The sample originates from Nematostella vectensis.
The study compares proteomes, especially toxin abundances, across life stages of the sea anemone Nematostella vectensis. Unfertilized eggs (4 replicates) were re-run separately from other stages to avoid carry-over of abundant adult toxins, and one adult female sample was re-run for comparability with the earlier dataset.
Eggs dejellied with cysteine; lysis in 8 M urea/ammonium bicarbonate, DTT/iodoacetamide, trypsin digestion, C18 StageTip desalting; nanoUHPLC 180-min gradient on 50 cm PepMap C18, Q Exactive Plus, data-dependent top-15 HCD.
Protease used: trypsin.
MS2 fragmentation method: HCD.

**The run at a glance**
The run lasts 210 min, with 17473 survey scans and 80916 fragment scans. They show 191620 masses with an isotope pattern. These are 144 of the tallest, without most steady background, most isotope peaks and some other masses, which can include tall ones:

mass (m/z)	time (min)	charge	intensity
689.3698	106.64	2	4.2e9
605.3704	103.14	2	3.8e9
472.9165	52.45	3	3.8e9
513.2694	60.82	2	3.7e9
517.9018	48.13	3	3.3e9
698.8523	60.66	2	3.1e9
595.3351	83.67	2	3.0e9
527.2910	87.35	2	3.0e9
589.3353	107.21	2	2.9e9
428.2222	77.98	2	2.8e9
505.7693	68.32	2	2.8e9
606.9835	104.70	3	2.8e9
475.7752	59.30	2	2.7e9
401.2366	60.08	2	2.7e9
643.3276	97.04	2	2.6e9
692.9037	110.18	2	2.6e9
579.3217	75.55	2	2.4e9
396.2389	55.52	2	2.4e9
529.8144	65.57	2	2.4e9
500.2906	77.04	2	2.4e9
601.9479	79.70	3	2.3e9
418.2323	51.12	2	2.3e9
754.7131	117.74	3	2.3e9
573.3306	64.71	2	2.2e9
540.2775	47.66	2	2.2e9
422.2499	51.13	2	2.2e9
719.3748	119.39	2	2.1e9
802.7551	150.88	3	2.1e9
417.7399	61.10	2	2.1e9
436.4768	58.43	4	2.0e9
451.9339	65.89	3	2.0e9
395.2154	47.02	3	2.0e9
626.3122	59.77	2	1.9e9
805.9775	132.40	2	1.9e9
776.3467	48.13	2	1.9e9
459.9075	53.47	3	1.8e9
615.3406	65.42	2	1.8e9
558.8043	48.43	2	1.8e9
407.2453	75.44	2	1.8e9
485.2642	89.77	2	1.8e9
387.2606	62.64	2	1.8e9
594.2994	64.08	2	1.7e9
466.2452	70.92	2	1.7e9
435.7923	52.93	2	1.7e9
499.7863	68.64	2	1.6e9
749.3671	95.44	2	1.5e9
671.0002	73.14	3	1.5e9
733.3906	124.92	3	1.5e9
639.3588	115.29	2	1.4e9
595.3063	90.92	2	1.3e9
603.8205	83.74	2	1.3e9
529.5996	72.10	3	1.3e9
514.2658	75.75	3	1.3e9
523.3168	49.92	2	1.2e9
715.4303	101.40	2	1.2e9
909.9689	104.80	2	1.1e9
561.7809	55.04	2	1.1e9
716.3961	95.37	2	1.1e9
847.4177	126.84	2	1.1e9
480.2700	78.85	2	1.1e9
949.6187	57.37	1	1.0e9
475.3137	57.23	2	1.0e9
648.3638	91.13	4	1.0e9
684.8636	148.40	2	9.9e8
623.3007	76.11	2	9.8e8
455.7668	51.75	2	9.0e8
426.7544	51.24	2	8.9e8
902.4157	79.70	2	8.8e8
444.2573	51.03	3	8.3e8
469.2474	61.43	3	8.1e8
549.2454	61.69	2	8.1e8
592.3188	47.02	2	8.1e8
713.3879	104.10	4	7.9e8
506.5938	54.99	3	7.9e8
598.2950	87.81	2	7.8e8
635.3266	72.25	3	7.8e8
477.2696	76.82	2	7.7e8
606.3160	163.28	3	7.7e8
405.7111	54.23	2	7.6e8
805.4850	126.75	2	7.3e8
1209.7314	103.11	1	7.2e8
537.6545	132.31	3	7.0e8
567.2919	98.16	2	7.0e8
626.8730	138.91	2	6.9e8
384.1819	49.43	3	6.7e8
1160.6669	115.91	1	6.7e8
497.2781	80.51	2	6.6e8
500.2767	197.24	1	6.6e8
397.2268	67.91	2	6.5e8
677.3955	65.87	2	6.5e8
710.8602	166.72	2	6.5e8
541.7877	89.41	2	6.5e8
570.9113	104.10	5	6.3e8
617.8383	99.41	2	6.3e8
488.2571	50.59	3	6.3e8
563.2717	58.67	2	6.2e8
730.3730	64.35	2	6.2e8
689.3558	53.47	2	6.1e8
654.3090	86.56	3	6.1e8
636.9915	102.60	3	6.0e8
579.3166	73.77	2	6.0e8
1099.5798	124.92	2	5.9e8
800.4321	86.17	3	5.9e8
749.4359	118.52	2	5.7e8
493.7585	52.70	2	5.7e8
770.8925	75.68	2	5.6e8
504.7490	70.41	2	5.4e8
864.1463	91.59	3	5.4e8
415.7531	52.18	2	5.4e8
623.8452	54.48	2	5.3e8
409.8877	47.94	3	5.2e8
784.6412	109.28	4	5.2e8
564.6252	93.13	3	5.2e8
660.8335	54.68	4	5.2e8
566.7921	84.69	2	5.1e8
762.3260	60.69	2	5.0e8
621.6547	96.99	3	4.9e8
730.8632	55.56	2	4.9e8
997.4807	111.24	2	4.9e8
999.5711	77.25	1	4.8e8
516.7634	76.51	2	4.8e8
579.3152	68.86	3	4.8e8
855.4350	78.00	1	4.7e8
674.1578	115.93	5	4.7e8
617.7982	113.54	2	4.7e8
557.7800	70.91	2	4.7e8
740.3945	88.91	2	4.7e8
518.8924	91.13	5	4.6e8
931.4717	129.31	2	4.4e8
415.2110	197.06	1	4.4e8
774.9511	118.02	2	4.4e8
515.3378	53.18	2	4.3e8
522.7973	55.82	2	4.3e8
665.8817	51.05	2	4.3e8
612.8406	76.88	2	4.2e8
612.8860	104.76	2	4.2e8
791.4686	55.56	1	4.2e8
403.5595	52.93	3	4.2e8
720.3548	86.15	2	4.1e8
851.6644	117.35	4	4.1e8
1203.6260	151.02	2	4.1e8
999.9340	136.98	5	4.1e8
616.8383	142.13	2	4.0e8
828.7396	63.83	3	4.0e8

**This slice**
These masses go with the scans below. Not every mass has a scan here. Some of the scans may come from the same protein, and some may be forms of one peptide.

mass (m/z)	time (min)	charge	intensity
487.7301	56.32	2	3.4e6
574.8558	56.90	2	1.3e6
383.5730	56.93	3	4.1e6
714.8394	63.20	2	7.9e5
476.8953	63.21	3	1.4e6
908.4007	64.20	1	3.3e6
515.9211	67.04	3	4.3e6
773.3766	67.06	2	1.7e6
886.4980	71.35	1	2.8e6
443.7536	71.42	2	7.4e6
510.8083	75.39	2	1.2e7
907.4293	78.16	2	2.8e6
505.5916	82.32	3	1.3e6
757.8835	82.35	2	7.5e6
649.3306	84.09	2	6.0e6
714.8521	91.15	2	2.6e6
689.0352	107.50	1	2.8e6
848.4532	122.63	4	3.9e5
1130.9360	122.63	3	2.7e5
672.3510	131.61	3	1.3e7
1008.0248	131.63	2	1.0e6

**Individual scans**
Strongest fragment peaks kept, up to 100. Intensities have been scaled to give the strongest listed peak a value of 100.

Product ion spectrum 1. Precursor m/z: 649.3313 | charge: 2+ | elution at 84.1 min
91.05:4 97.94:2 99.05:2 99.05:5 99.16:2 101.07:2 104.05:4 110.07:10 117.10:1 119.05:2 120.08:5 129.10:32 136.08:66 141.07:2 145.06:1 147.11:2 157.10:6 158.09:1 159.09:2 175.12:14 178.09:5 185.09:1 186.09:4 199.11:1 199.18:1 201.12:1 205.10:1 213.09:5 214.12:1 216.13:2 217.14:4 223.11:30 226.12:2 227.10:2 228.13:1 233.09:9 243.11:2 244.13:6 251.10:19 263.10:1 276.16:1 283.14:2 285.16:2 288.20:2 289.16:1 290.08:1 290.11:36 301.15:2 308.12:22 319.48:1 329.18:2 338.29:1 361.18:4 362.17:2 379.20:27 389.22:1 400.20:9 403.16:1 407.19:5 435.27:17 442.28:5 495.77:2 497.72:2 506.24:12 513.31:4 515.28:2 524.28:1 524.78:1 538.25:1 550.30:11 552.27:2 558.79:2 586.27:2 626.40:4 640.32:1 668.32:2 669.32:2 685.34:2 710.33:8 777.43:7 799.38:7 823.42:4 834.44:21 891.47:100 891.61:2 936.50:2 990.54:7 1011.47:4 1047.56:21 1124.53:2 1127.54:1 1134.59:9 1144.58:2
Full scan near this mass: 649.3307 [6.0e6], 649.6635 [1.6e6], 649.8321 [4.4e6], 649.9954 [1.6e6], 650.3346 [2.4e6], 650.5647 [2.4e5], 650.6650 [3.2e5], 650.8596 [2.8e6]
Peak identities: 101.07 is imm Q | 120.08 is imm F | 129.10 is internal GV-CO | 136.08 is imm Y | 145.06 is internal SG | 157.10 is internal GV | 158.09 is y1-NH3 | 175.12 is y1 | 186.09 is internal GQ | 214.12 is internal GVG | 223.11 is a2 | 226.12 is internal SGV-H2O | 228.13 is internal QV | 233.09 is b2-H2O | 243.11 is internal GGQ | 244.13 is internal SGV | 251.10 is b2 | 263.10 is internal DF | 285.16 is internal GQV | 288.20 is y2 | 290.11 is b3-H2O | 301.15 is internal SGVG | 308.12 is b3 | 362.17 is internal VDF | 379.20 is a4 | 389.22 is y6^2 | 407.19 is b4 | 435.27 is y3 | 495.77 is y9^2 | 515.28 is y10-H2O^2 | 524.28 is y10^2 | 550.30 is y4 | 558.79 is y11-H2O^2 | 640.32 is parent-H2O^2 | 777.43 is y6 | 834.44 is y7 | 891.47 is y8 | 990.54 is y9 | 1047.56 is y10 | 1134.59 is y11
Matches:
- YSGVGGQVDFLR	99%
Protein: Uncharacterized protein (NEMVEDRAFT_v1g237598, A7SYK6)

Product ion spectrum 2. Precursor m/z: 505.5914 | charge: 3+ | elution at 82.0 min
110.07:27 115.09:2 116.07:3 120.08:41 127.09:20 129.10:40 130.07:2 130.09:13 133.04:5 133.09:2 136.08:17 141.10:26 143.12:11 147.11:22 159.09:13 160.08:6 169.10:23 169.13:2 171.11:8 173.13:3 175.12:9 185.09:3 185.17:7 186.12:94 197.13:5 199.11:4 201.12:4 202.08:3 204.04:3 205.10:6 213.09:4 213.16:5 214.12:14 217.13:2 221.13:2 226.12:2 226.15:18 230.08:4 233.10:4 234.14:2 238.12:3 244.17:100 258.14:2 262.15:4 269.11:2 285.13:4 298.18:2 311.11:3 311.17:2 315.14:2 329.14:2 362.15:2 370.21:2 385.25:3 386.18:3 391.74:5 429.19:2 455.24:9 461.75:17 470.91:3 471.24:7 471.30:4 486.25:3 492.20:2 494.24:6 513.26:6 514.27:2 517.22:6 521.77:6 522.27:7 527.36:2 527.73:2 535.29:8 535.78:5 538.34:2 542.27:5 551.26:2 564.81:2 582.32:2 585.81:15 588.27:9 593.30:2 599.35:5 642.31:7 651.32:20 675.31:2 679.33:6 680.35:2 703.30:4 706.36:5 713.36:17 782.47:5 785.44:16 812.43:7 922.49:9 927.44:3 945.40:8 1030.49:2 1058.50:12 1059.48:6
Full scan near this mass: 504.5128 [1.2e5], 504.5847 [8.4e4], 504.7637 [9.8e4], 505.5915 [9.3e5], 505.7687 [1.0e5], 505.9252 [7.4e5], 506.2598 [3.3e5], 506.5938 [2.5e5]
Peak identities: 110.07 is imm H | 120.08 is imm F | 129.10 is y1-H2O | 130.09 is y1-NH3 | 147.11 is y1 | 159.09 is imm W | 186.12 is a2 | 205.10 is internal MT-CO | 214.12 is b2 | 226.15 is y2-H2O | 233.10 is internal MT | 244.17 is y2 | 285.13 is internal FH | 315.14 is internal WQ | 429.19 is internal WQN | 461.75 is y7^2 | 471.30 is y4 | 517.22 is internal MTFH | 535.29 is y8^2 | 542.27 is internal WQNI | 582.32 is y5-NH3 | 585.81 is y9^2 | 599.35 is y5 | 642.31 is y10-H2O^2 | 651.32 is y10^2 | 785.44 is y6 | 922.49 is y7
Matches:
- NVMTFHWQNIPK	99%
Protein: Uncharacterized protein (NEMVEDRAFT_v1g244093, A7SB97)

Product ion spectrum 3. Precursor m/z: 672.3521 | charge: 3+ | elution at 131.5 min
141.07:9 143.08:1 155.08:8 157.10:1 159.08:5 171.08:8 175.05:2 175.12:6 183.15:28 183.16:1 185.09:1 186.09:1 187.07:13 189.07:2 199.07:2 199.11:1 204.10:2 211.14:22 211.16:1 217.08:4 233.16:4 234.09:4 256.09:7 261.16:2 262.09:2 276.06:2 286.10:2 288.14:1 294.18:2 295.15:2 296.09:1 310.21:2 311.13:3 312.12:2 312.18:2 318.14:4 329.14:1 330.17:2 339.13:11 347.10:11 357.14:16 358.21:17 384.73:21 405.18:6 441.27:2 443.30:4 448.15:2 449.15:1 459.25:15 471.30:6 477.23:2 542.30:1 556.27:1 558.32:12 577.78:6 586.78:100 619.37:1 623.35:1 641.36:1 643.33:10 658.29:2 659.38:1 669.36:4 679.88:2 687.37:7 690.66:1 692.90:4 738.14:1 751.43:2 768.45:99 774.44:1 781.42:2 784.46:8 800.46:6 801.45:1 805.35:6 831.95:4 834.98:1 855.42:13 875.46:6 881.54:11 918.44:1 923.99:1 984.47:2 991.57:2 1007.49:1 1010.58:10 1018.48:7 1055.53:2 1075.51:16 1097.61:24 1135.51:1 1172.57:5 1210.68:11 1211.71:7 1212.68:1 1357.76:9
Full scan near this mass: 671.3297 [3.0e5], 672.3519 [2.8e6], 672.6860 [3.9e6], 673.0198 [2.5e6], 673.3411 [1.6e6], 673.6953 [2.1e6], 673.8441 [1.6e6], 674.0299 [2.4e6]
Peak identities: 159.08 is a2 | 175.12 is y1 | 187.07 is b2 | 295.15 is y2-NH3 | 310.21 is internal PLV | 312.18 is y2 | 347.10 is b3 | 358.21 is internal PIF | 384.73 is y6^2 | 441.27 is y7^2 | 448.15 is b4 | 459.25 is y3 | 471.30 is internal PIFL | 477.23 is internal FLSE | 558.32 is y4 | 658.29 is b6 | 687.37 is internal PIFLSE | 751.43 is y6-NH3 | 768.45 is y6 | 784.46 is y13^2 | 805.35 is b7 | 834.98 is y14^2 | 881.54 is y7 | 918.44 is b8 | 1010.58 is y8 | 1097.61 is y9 | 1210.68 is y10 | 1357.76 is y11
Matches:
- ADC[Carbamidomethyl]TPIFLSEIPLVFHR	99%
Protein: Uncharacterized protein (NEMVEDRAFT_v1g237598, A7SYK6)

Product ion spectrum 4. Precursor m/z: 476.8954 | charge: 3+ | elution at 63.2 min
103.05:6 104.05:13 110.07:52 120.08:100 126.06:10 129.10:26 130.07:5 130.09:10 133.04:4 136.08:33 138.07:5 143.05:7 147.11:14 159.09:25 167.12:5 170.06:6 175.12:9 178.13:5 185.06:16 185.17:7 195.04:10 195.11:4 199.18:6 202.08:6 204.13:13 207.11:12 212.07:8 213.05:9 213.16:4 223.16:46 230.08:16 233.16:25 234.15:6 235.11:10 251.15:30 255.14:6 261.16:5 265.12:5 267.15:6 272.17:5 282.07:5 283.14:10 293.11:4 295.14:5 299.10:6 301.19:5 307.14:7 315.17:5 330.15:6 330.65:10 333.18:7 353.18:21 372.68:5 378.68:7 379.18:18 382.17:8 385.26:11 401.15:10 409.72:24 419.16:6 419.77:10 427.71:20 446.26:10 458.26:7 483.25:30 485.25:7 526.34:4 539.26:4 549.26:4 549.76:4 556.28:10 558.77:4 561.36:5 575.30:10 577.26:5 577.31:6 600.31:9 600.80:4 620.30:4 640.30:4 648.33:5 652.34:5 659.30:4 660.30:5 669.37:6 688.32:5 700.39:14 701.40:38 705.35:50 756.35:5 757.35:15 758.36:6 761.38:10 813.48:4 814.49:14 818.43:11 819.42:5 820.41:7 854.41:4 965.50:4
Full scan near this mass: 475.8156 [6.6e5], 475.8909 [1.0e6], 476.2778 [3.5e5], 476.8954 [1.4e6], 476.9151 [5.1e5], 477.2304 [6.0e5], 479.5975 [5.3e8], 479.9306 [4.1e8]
Peak identities: 120.08 is imm F | 129.10 is y1-H2O | 130.09 is y1-NH3 | 133.04 is imm C(cam) | 147.11 is y1 | 202.08 is a2 | 212.07 is b2-H2O | 213.05 is b2-NH3 | 230.08 is b2 | 299.10 is b3-H2O | 353.18 is y6^2 | 382.17 is internal SFF | 409.72 is y7^2 | 483.25 is y8^2 | 600.31 is y10^2 | 648.33 is y5 | 688.32 is y6-NH3 | 705.35 is y6 | 818.43 is y7 | 965.50 is y8
Matches:
- DNSFFIGANC[Carbamidomethyl]RK	99%
Protein: Uncharacterized protein (NEMVEDRAFT_v1g237598, A7SYK6)

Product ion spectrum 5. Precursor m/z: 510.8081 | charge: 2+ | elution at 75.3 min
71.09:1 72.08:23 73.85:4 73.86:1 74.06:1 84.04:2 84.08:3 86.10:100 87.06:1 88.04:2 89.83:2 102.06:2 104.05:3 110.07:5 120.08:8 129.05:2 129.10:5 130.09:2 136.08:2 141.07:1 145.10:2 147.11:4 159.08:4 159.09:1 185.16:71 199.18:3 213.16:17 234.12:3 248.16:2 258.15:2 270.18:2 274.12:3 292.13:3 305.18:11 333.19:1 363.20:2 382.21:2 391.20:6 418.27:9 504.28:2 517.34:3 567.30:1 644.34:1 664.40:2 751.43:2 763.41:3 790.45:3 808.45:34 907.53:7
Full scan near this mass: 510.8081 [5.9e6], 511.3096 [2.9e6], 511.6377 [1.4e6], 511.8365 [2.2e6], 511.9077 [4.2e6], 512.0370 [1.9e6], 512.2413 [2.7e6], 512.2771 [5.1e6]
Peak identities: 72.08 is imm V | 74.06 is imm T | 84.08 is imm K-NH3 | 86.10 is imm L/I | 120.08 is imm F | 129.10 is y1-H2O | 130.09 is y1-NH3 | 141.07 is internal GT-H2O | 147.11 is y1 | 159.08 is internal GT | 185.16 is a2 | 213.16 is b2 | 248.16 is y2 | 270.18 is b3 | 274.12 is internal GSF-H2O | 292.13 is internal GSF | 305.18 is y3 | 391.20 is internal VGSF | 418.27 is y4 | 504.28 is b5 | 517.34 is y5 | 664.40 is y6 | 751.43 is y7 | 790.45 is y8-H2O | 808.45 is y8 | 907.53 is y9
Matches:
- IVGSFVIGTK	99%
Protein: Uncharacterized protein (NEMVEDRAFT_v1g237598, A7SYK6)

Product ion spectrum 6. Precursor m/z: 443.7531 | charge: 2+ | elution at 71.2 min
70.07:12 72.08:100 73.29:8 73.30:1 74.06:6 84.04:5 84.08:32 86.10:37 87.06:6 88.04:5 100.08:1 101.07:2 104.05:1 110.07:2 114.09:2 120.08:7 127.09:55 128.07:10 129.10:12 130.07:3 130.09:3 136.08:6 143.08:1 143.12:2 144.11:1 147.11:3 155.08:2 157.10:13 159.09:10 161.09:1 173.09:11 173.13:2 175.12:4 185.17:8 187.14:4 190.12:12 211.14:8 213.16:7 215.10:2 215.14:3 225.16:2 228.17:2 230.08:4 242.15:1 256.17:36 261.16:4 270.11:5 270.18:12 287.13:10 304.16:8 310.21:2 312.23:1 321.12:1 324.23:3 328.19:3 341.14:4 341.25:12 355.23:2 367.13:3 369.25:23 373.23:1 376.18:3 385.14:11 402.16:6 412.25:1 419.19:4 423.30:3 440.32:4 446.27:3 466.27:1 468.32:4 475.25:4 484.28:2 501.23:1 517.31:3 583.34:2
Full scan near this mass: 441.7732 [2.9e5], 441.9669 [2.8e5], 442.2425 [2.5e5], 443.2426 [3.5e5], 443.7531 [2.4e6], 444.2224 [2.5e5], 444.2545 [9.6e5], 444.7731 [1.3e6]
Peak identities: 72.08 is imm V | 84.04 is imm E-H2O | 86.10 is imm L/I | 88.04 is imm D | 129.10 is a2 | 157.10 is b2 | 175.12 is y1 | 228.17 is a3 | 256.17 is b3 | 287.13 is y2-NH3 | 304.16 is y2 | 328.19 is internal VDL | 466.27 is b5-H2O | 484.28 is b5 | 583.34 is b6
Matches:
- GVVDLVER	85%
Protein: Uncharacterized protein (NEMVEDRAFT_v1g237598, A7SYK6)

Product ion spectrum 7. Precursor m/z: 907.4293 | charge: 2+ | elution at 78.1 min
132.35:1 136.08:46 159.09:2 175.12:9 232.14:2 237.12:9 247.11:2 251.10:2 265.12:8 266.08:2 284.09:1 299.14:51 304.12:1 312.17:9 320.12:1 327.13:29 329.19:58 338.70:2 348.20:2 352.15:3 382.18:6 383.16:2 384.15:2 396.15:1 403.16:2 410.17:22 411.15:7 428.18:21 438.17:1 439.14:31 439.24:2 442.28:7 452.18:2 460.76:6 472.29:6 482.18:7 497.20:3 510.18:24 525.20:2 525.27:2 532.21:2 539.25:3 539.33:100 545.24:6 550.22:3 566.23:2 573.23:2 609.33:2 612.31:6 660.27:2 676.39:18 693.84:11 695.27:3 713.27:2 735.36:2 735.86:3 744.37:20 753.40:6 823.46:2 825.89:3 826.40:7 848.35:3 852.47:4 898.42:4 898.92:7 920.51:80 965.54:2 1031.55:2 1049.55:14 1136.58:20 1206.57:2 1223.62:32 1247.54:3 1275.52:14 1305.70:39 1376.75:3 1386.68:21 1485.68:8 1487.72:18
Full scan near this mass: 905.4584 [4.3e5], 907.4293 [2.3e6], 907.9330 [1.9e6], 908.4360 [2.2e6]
Peak identities: 136.08 is imm Y | 175.12 is y1 | 232.14 is y2 | 237.12 is internal YT-CO | 247.11 is internal YT-H2O | 251.10 is internal YS | 265.12 is internal YT | 299.14 is a2 | 312.17 is y3-NH3 | 327.13 is b2 | 329.19 is y3 | 348.20 is internal HPL | 352.15 is internal TYS | 410.17 is b3-H2O | 428.18 is b3 | 442.28 is y4 | 460.76 is y8^2 | 525.27 is y9^2 | 539.33 is y5 | 573.23 is b4-H2O | 612.31 is y11^2 | 660.27 is b5-H2O | 676.39 is y6 | 693.84 is y12^2 | 735.36 is y13-H2O^2 | 735.86 is y13-NH3^2 | 744.37 is y13^2 | 823.46 is y7 | 825.89 is y14^2 | 898.42 is parent-H2O^2 | 898.92 is parent-NH3^2 | 920.51 is y8 | 1049.55 is y9 | 1136.58 is y10 | 1223.62 is y11 | 1247.54 is a10 | 1275.52 is b10 | 1386.68 is y12 | 1485.68 is b12 | 1487.72 is y13
Matches:
- YYTYSSEPFHPLPGR	99%
Protein: Uncharacterized protein (NEMVEDRAFT_v1g237598, A7SYK6)

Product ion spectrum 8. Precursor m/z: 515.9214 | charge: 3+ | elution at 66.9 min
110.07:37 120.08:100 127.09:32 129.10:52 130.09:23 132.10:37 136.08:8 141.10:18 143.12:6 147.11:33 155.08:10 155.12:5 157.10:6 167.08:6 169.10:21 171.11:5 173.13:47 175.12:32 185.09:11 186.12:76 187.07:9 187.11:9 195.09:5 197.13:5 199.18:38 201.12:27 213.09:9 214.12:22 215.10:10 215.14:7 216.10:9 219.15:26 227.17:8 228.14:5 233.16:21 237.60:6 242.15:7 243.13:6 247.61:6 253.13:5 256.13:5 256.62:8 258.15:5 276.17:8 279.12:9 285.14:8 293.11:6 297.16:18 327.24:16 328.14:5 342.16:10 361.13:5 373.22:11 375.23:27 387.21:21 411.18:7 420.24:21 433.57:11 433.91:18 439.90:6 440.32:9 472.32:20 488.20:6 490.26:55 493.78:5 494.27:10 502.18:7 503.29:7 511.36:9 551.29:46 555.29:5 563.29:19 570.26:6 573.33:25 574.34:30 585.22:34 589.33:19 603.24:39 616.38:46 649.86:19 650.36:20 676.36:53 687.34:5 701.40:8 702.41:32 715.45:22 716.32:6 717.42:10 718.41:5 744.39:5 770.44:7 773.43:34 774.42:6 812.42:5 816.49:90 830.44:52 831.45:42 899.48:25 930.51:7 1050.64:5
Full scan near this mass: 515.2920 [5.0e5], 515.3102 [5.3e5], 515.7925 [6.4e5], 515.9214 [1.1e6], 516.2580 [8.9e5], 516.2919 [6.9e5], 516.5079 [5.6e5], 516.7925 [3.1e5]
Peak identities: 110.07 is imm H | 120.08 is imm F | 175.12 is y1 | 195.09 is b2 | 276.17 is y2 | 293.11 is b5-H2O^2 | 342.16 is b3 | 375.23 is y3 | 387.21 is y7^2 | 490.26 is y4 | 502.18 is b4 | 585.22 is b5-H2O | 589.33 is y5 | 603.24 is b5 | 676.36 is y6 | 716.32 is b6 | 830.44 is y8
Matches:
- HGFC[Carbamidomethyl]TLGPSVDVTR	99%
Protein: Uncharacterized protein (NEMVEDRAFT_v1g237598, A7SYK6)

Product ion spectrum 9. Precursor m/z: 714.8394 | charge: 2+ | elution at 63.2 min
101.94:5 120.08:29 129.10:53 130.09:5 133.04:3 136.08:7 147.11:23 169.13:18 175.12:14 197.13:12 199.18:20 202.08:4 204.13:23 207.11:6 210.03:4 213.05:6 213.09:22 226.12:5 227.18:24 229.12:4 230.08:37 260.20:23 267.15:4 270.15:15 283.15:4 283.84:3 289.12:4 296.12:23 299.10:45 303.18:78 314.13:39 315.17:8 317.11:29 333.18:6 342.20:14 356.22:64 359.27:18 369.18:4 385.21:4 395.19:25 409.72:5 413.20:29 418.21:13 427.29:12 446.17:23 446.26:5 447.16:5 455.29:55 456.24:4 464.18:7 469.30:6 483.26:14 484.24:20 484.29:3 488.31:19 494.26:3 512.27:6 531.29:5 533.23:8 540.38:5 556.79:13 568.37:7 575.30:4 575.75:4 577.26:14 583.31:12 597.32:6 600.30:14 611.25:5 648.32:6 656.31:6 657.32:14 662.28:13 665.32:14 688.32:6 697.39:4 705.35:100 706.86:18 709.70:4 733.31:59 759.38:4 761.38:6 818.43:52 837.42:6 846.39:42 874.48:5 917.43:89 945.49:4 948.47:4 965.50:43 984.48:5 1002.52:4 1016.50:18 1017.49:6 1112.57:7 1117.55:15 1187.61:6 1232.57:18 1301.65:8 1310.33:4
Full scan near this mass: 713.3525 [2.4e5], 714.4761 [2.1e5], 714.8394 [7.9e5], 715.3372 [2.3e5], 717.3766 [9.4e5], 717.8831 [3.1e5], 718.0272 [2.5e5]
The same neutral mass as scan 4, at another charge and at about the same time. The peaks in common include scan 4's y1, y5, y6, y7, y7^2, y8, y8^2 and y10^2.
Peak identities: 120.08 is imm F | 129.10 is y1-H2O | 130.09 is y1-NH3 | 133.04 is imm C(cam) | 147.11 is y1 | 202.08 is a2 | 213.05 is b2-NH3 | 230.08 is b2 | 289.12 is a3 | 299.10 is b3-H2O | 317.11 is b3 | 409.72 is y7^2 | 446.17 is b4-H2O | 447.16 is b4-NH3 | 464.18 is b4 | 483.26 is y8^2 | 556.79 is y9^2 | 600.30 is y10^2 | 611.25 is b5 | 648.32 is y5 | 657.32 is y11^2 | 688.32 is y6-NH3 | 705.35 is y6 | 818.43 is y7 | 948.47 is y8-NH3 | 965.50 is y8 | 1112.57 is y9
Matches:
- DNSFFIGANC[Carbamidomethyl]RK	99%
Protein: Uncharacterized protein (NEMVEDRAFT_v1g237598, A7SYK6)

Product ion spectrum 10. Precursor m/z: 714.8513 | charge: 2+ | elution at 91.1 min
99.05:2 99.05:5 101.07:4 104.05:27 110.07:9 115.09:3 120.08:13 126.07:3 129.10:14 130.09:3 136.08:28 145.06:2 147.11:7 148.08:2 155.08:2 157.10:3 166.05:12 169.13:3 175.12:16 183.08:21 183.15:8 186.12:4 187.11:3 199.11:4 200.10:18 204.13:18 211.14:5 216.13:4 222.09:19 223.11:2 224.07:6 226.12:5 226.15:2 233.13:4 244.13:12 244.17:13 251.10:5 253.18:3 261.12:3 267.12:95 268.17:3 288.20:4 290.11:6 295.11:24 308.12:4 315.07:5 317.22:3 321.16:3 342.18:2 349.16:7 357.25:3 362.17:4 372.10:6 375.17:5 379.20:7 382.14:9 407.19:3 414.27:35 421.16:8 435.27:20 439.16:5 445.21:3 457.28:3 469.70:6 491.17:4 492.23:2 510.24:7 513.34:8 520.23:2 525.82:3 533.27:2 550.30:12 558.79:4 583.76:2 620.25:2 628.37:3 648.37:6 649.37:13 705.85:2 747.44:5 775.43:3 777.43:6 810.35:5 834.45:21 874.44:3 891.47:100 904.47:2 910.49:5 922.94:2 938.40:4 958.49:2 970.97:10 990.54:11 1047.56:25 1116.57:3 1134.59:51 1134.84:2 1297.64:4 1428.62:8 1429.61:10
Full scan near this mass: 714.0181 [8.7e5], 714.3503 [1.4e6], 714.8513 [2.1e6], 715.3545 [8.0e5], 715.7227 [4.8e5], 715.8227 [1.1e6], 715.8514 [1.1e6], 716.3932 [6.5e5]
Against scan 1, the neutral mass is about 131.04 Da heavier. Shared peaks include scan 1's y3, y4, y6, y7, y8, y9, y10 and y11. Shifted by that mass: scan 1's b2 to 382.14 (b3 here), b3 to 439.16 (b4 here).
Peak identities: 101.07 is imm Q | 104.05 is imm M | 120.08 is imm F | 129.10 is internal GV-CO | 136.08 is imm Y | 145.06 is internal SG | 157.10 is internal GV | 175.12 is y1 | 223.11 is internal YS-CO | 226.12 is internal SGV-H2O | 244.13 is internal SGV | 251.10 is internal YS | 267.12 is a2 | 288.20 is y2 | 290.11 is internal YSG-H2O | 295.11 is b2 | 308.12 is internal YSG | 342.18 is internal VGGQ | 362.17 is internal VDF | 382.14 is b3 | 407.19 is internal YSGV | 421.16 is b4-H2O | 435.27 is y3 | 439.16 is b4 | 533.27 is y4-NH3 | 550.30 is y4 | 558.79 is y11-H2O^2 | 649.37 is y5 | 705.85 is parent-H2O^2 | 777.43 is y6 | 834.45 is y7 | 874.44 is y8-NH3 | 891.47 is y8 | 990.54 is y9 | 1047.56 is y10 | 1116.57 is y11-H2O | 1134.59 is y11 | 1297.64 is y12
Matches:
- MYSGVGGQVDFLR	99%
Protein: Uncharacterized protein (NEMVEDRAFT_v1g237598, A7SYK6)

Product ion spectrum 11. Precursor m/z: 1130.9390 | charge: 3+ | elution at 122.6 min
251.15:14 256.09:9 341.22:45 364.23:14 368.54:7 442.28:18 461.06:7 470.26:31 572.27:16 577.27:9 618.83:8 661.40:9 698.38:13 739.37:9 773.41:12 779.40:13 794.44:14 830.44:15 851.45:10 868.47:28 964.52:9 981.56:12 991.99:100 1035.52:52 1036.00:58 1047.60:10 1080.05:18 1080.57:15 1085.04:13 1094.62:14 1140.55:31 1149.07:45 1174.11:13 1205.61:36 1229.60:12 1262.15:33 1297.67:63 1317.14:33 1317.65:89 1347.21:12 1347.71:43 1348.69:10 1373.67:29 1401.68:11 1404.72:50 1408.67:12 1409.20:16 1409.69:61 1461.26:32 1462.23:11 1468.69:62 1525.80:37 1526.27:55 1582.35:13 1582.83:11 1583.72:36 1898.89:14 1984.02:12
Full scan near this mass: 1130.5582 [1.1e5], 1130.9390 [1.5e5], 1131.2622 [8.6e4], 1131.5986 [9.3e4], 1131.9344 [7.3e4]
Peak identities: 341.22 is b3 | 470.26 is b4 | 698.38 is b6 | 773.41 is y7 | 830.44 is y8 | 851.45 is b8-NH3 | 868.47 is b8 | 964.52 is b9-NH3 | 981.56 is b9 | 991.99 is y18^2 | 1035.52 is y19^2 | 1085.04 is y20^2 | 1140.55 is y21-NH3^2 | 1149.07 is y21^2 | 1174.11 is b21^2 | 1205.61 is y22^2 | 1262.15 is y23^2 | 1297.67 is y24^2 | 1347.21 is y25^2 | 1404.72 is y26^2 | 1408.67 is y13 | 1461.26 is y27^2 | 1525.80 is y28^2 | 1582.35 is y29^2
Matches:
- NLIELDVALIQVSPPDKHGFC[Carbamidomethyl]TLGPSVDVTR	90%
Protein: Uncharacterized protein (NEMVEDRAFT_v1g237598, A7SYK6)

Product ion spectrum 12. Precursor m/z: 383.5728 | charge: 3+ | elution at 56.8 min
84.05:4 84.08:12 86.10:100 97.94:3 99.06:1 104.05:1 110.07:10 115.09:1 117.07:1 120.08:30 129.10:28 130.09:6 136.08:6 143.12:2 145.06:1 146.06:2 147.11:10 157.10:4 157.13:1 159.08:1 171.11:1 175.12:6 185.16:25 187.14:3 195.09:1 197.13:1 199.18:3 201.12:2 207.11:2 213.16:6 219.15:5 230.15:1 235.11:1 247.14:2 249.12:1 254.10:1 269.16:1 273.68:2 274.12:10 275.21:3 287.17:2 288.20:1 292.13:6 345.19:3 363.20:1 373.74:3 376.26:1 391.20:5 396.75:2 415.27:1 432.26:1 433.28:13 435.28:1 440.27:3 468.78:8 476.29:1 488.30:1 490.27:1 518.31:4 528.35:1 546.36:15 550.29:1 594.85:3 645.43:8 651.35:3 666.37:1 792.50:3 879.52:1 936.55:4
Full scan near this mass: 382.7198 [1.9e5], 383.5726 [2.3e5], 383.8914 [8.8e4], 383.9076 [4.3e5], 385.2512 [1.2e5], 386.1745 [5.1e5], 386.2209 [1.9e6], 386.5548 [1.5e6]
Compared with scan 5, the neutral mass is about 128.09 Da heavier. Recurring here: that scan's b2 and y1. Moved by the same mass: scan 5's y2 to 376.26 (y3 here), y3 to 433.28 (y4 here), y4 to 546.36 (y5 here), y5 to 645.43 (y6 here), y6 to 792.50 (y7 here).
Peak identities: 84.08 is imm K-NH3 | 86.10 is imm L/I | 117.07 is internal GS-CO | 120.08 is imm F | 129.10 is y1-H2O | 130.09 is y1-NH3 | 143.12 is internal IG-CO | 145.06 is internal GS | 147.11 is y1 | 157.10 is internal VG | 159.08 is internal GT | 171.11 is internal IG | 185.16 is a2 | 207.11 is internal SF-CO | 213.16 is b2 | 219.15 is internal FV-CO | 230.15 is internal TK | 235.11 is internal SF | 247.14 is internal FV | 269.16 is internal GTK-H2O | 273.68 is y5^2 | 274.12 is internal GSF-H2O | 275.21 is y2 | 287.17 is internal GTK | 292.13 is internal GSF | 376.26 is y3 | 391.20 is internal VGSF | 396.75 is y7^2 | 415.27 is y4-H2O | 433.28 is y4 | 440.27 is y8^2 | 468.78 is y9^2 | 518.31 is y10^2 | 528.35 is y5-H2O | 546.36 is y5 | 645.43 is y6 | 792.50 is y7 | 936.55 is y9
Matches:
- IVGSFVIGTKK	99%
Protein: Uncharacterized protein (NEMVEDRAFT_v1g237598, A7SYK6)

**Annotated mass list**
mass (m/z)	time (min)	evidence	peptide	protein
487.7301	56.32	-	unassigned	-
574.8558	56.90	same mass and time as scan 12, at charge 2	IVGSFVIGTKK	Uncharacterized protein (A7SYK6)
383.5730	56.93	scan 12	IVGSFVIGTKK	Uncharacterized protein (A7SYK6)
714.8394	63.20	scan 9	DNSFFIGANC[Carbamidomethyl]RK	Uncharacterized protein (A7SYK6)
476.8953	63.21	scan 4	DNSFFIGANC[Carbamidomethyl]RK	Uncharacterized protein (A7SYK6)
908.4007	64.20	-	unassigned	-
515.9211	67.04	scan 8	HGFC[Carbamidomethyl]TLGPSVDVTR	Uncharacterized protein (A7SYK6)
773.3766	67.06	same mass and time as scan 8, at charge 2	HGFC[Carbamidomethyl]TLGPSVDVTR	Uncharacterized protein (A7SYK6)
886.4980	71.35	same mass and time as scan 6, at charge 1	GVVDLVER	Uncharacterized protein (A7SYK6)
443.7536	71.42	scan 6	GVVDLVER	Uncharacterized protein (A7SYK6)
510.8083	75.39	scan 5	IVGSFVIGTK	Uncharacterized protein (A7SYK6)
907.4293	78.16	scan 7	YYTYSSEPFHPLPGR	Uncharacterized protein (A7SYK6)
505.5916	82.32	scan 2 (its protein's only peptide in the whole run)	NVMTFHWQNIPK	Uncharacterized protein (A7SB97) (rests on one peptide)
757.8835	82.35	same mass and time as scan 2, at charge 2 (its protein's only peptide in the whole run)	NVMTFHWQNIPK	Uncharacterized protein (A7SB97) (rests on one peptide)
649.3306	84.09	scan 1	YSGVGGQVDFLR	Uncharacterized protein (A7SYK6)
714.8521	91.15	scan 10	MYSGVGGQVDFLR	Uncharacterized protein (A7SYK6)
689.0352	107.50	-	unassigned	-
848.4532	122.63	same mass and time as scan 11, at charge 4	NLIELDVALIQVSPPDKHGFC[Carbamidomethyl]TLGPSVDVTR	Uncharacterized protein (A7SYK6)
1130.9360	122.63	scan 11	NLIELDVALIQVSPPDKHGFC[Carbamidomethyl]TLGPSVDVTR	Uncharacterized protein (A7SYK6)
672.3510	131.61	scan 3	ADC[Carbamidomethyl]TPIFLSEIPLVFHR	Uncharacterized protein (A7SYK6)
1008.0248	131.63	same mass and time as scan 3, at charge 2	ADC[Carbamidomethyl]TPIFLSEIPLVFHR	Uncharacterized protein (A7SYK6)

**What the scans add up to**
- Scans 1, 3, 4, 5, 6, 7, 8, 9, 10, 11 and 12: 10 peptides of Uncharacterized protein (NEMVEDRAFT_v1g237598, A7SYK6). These scans cover residues 41-55, 127-138, 145-192, 294-301, 316-326 and 381-393 of its 488 residues.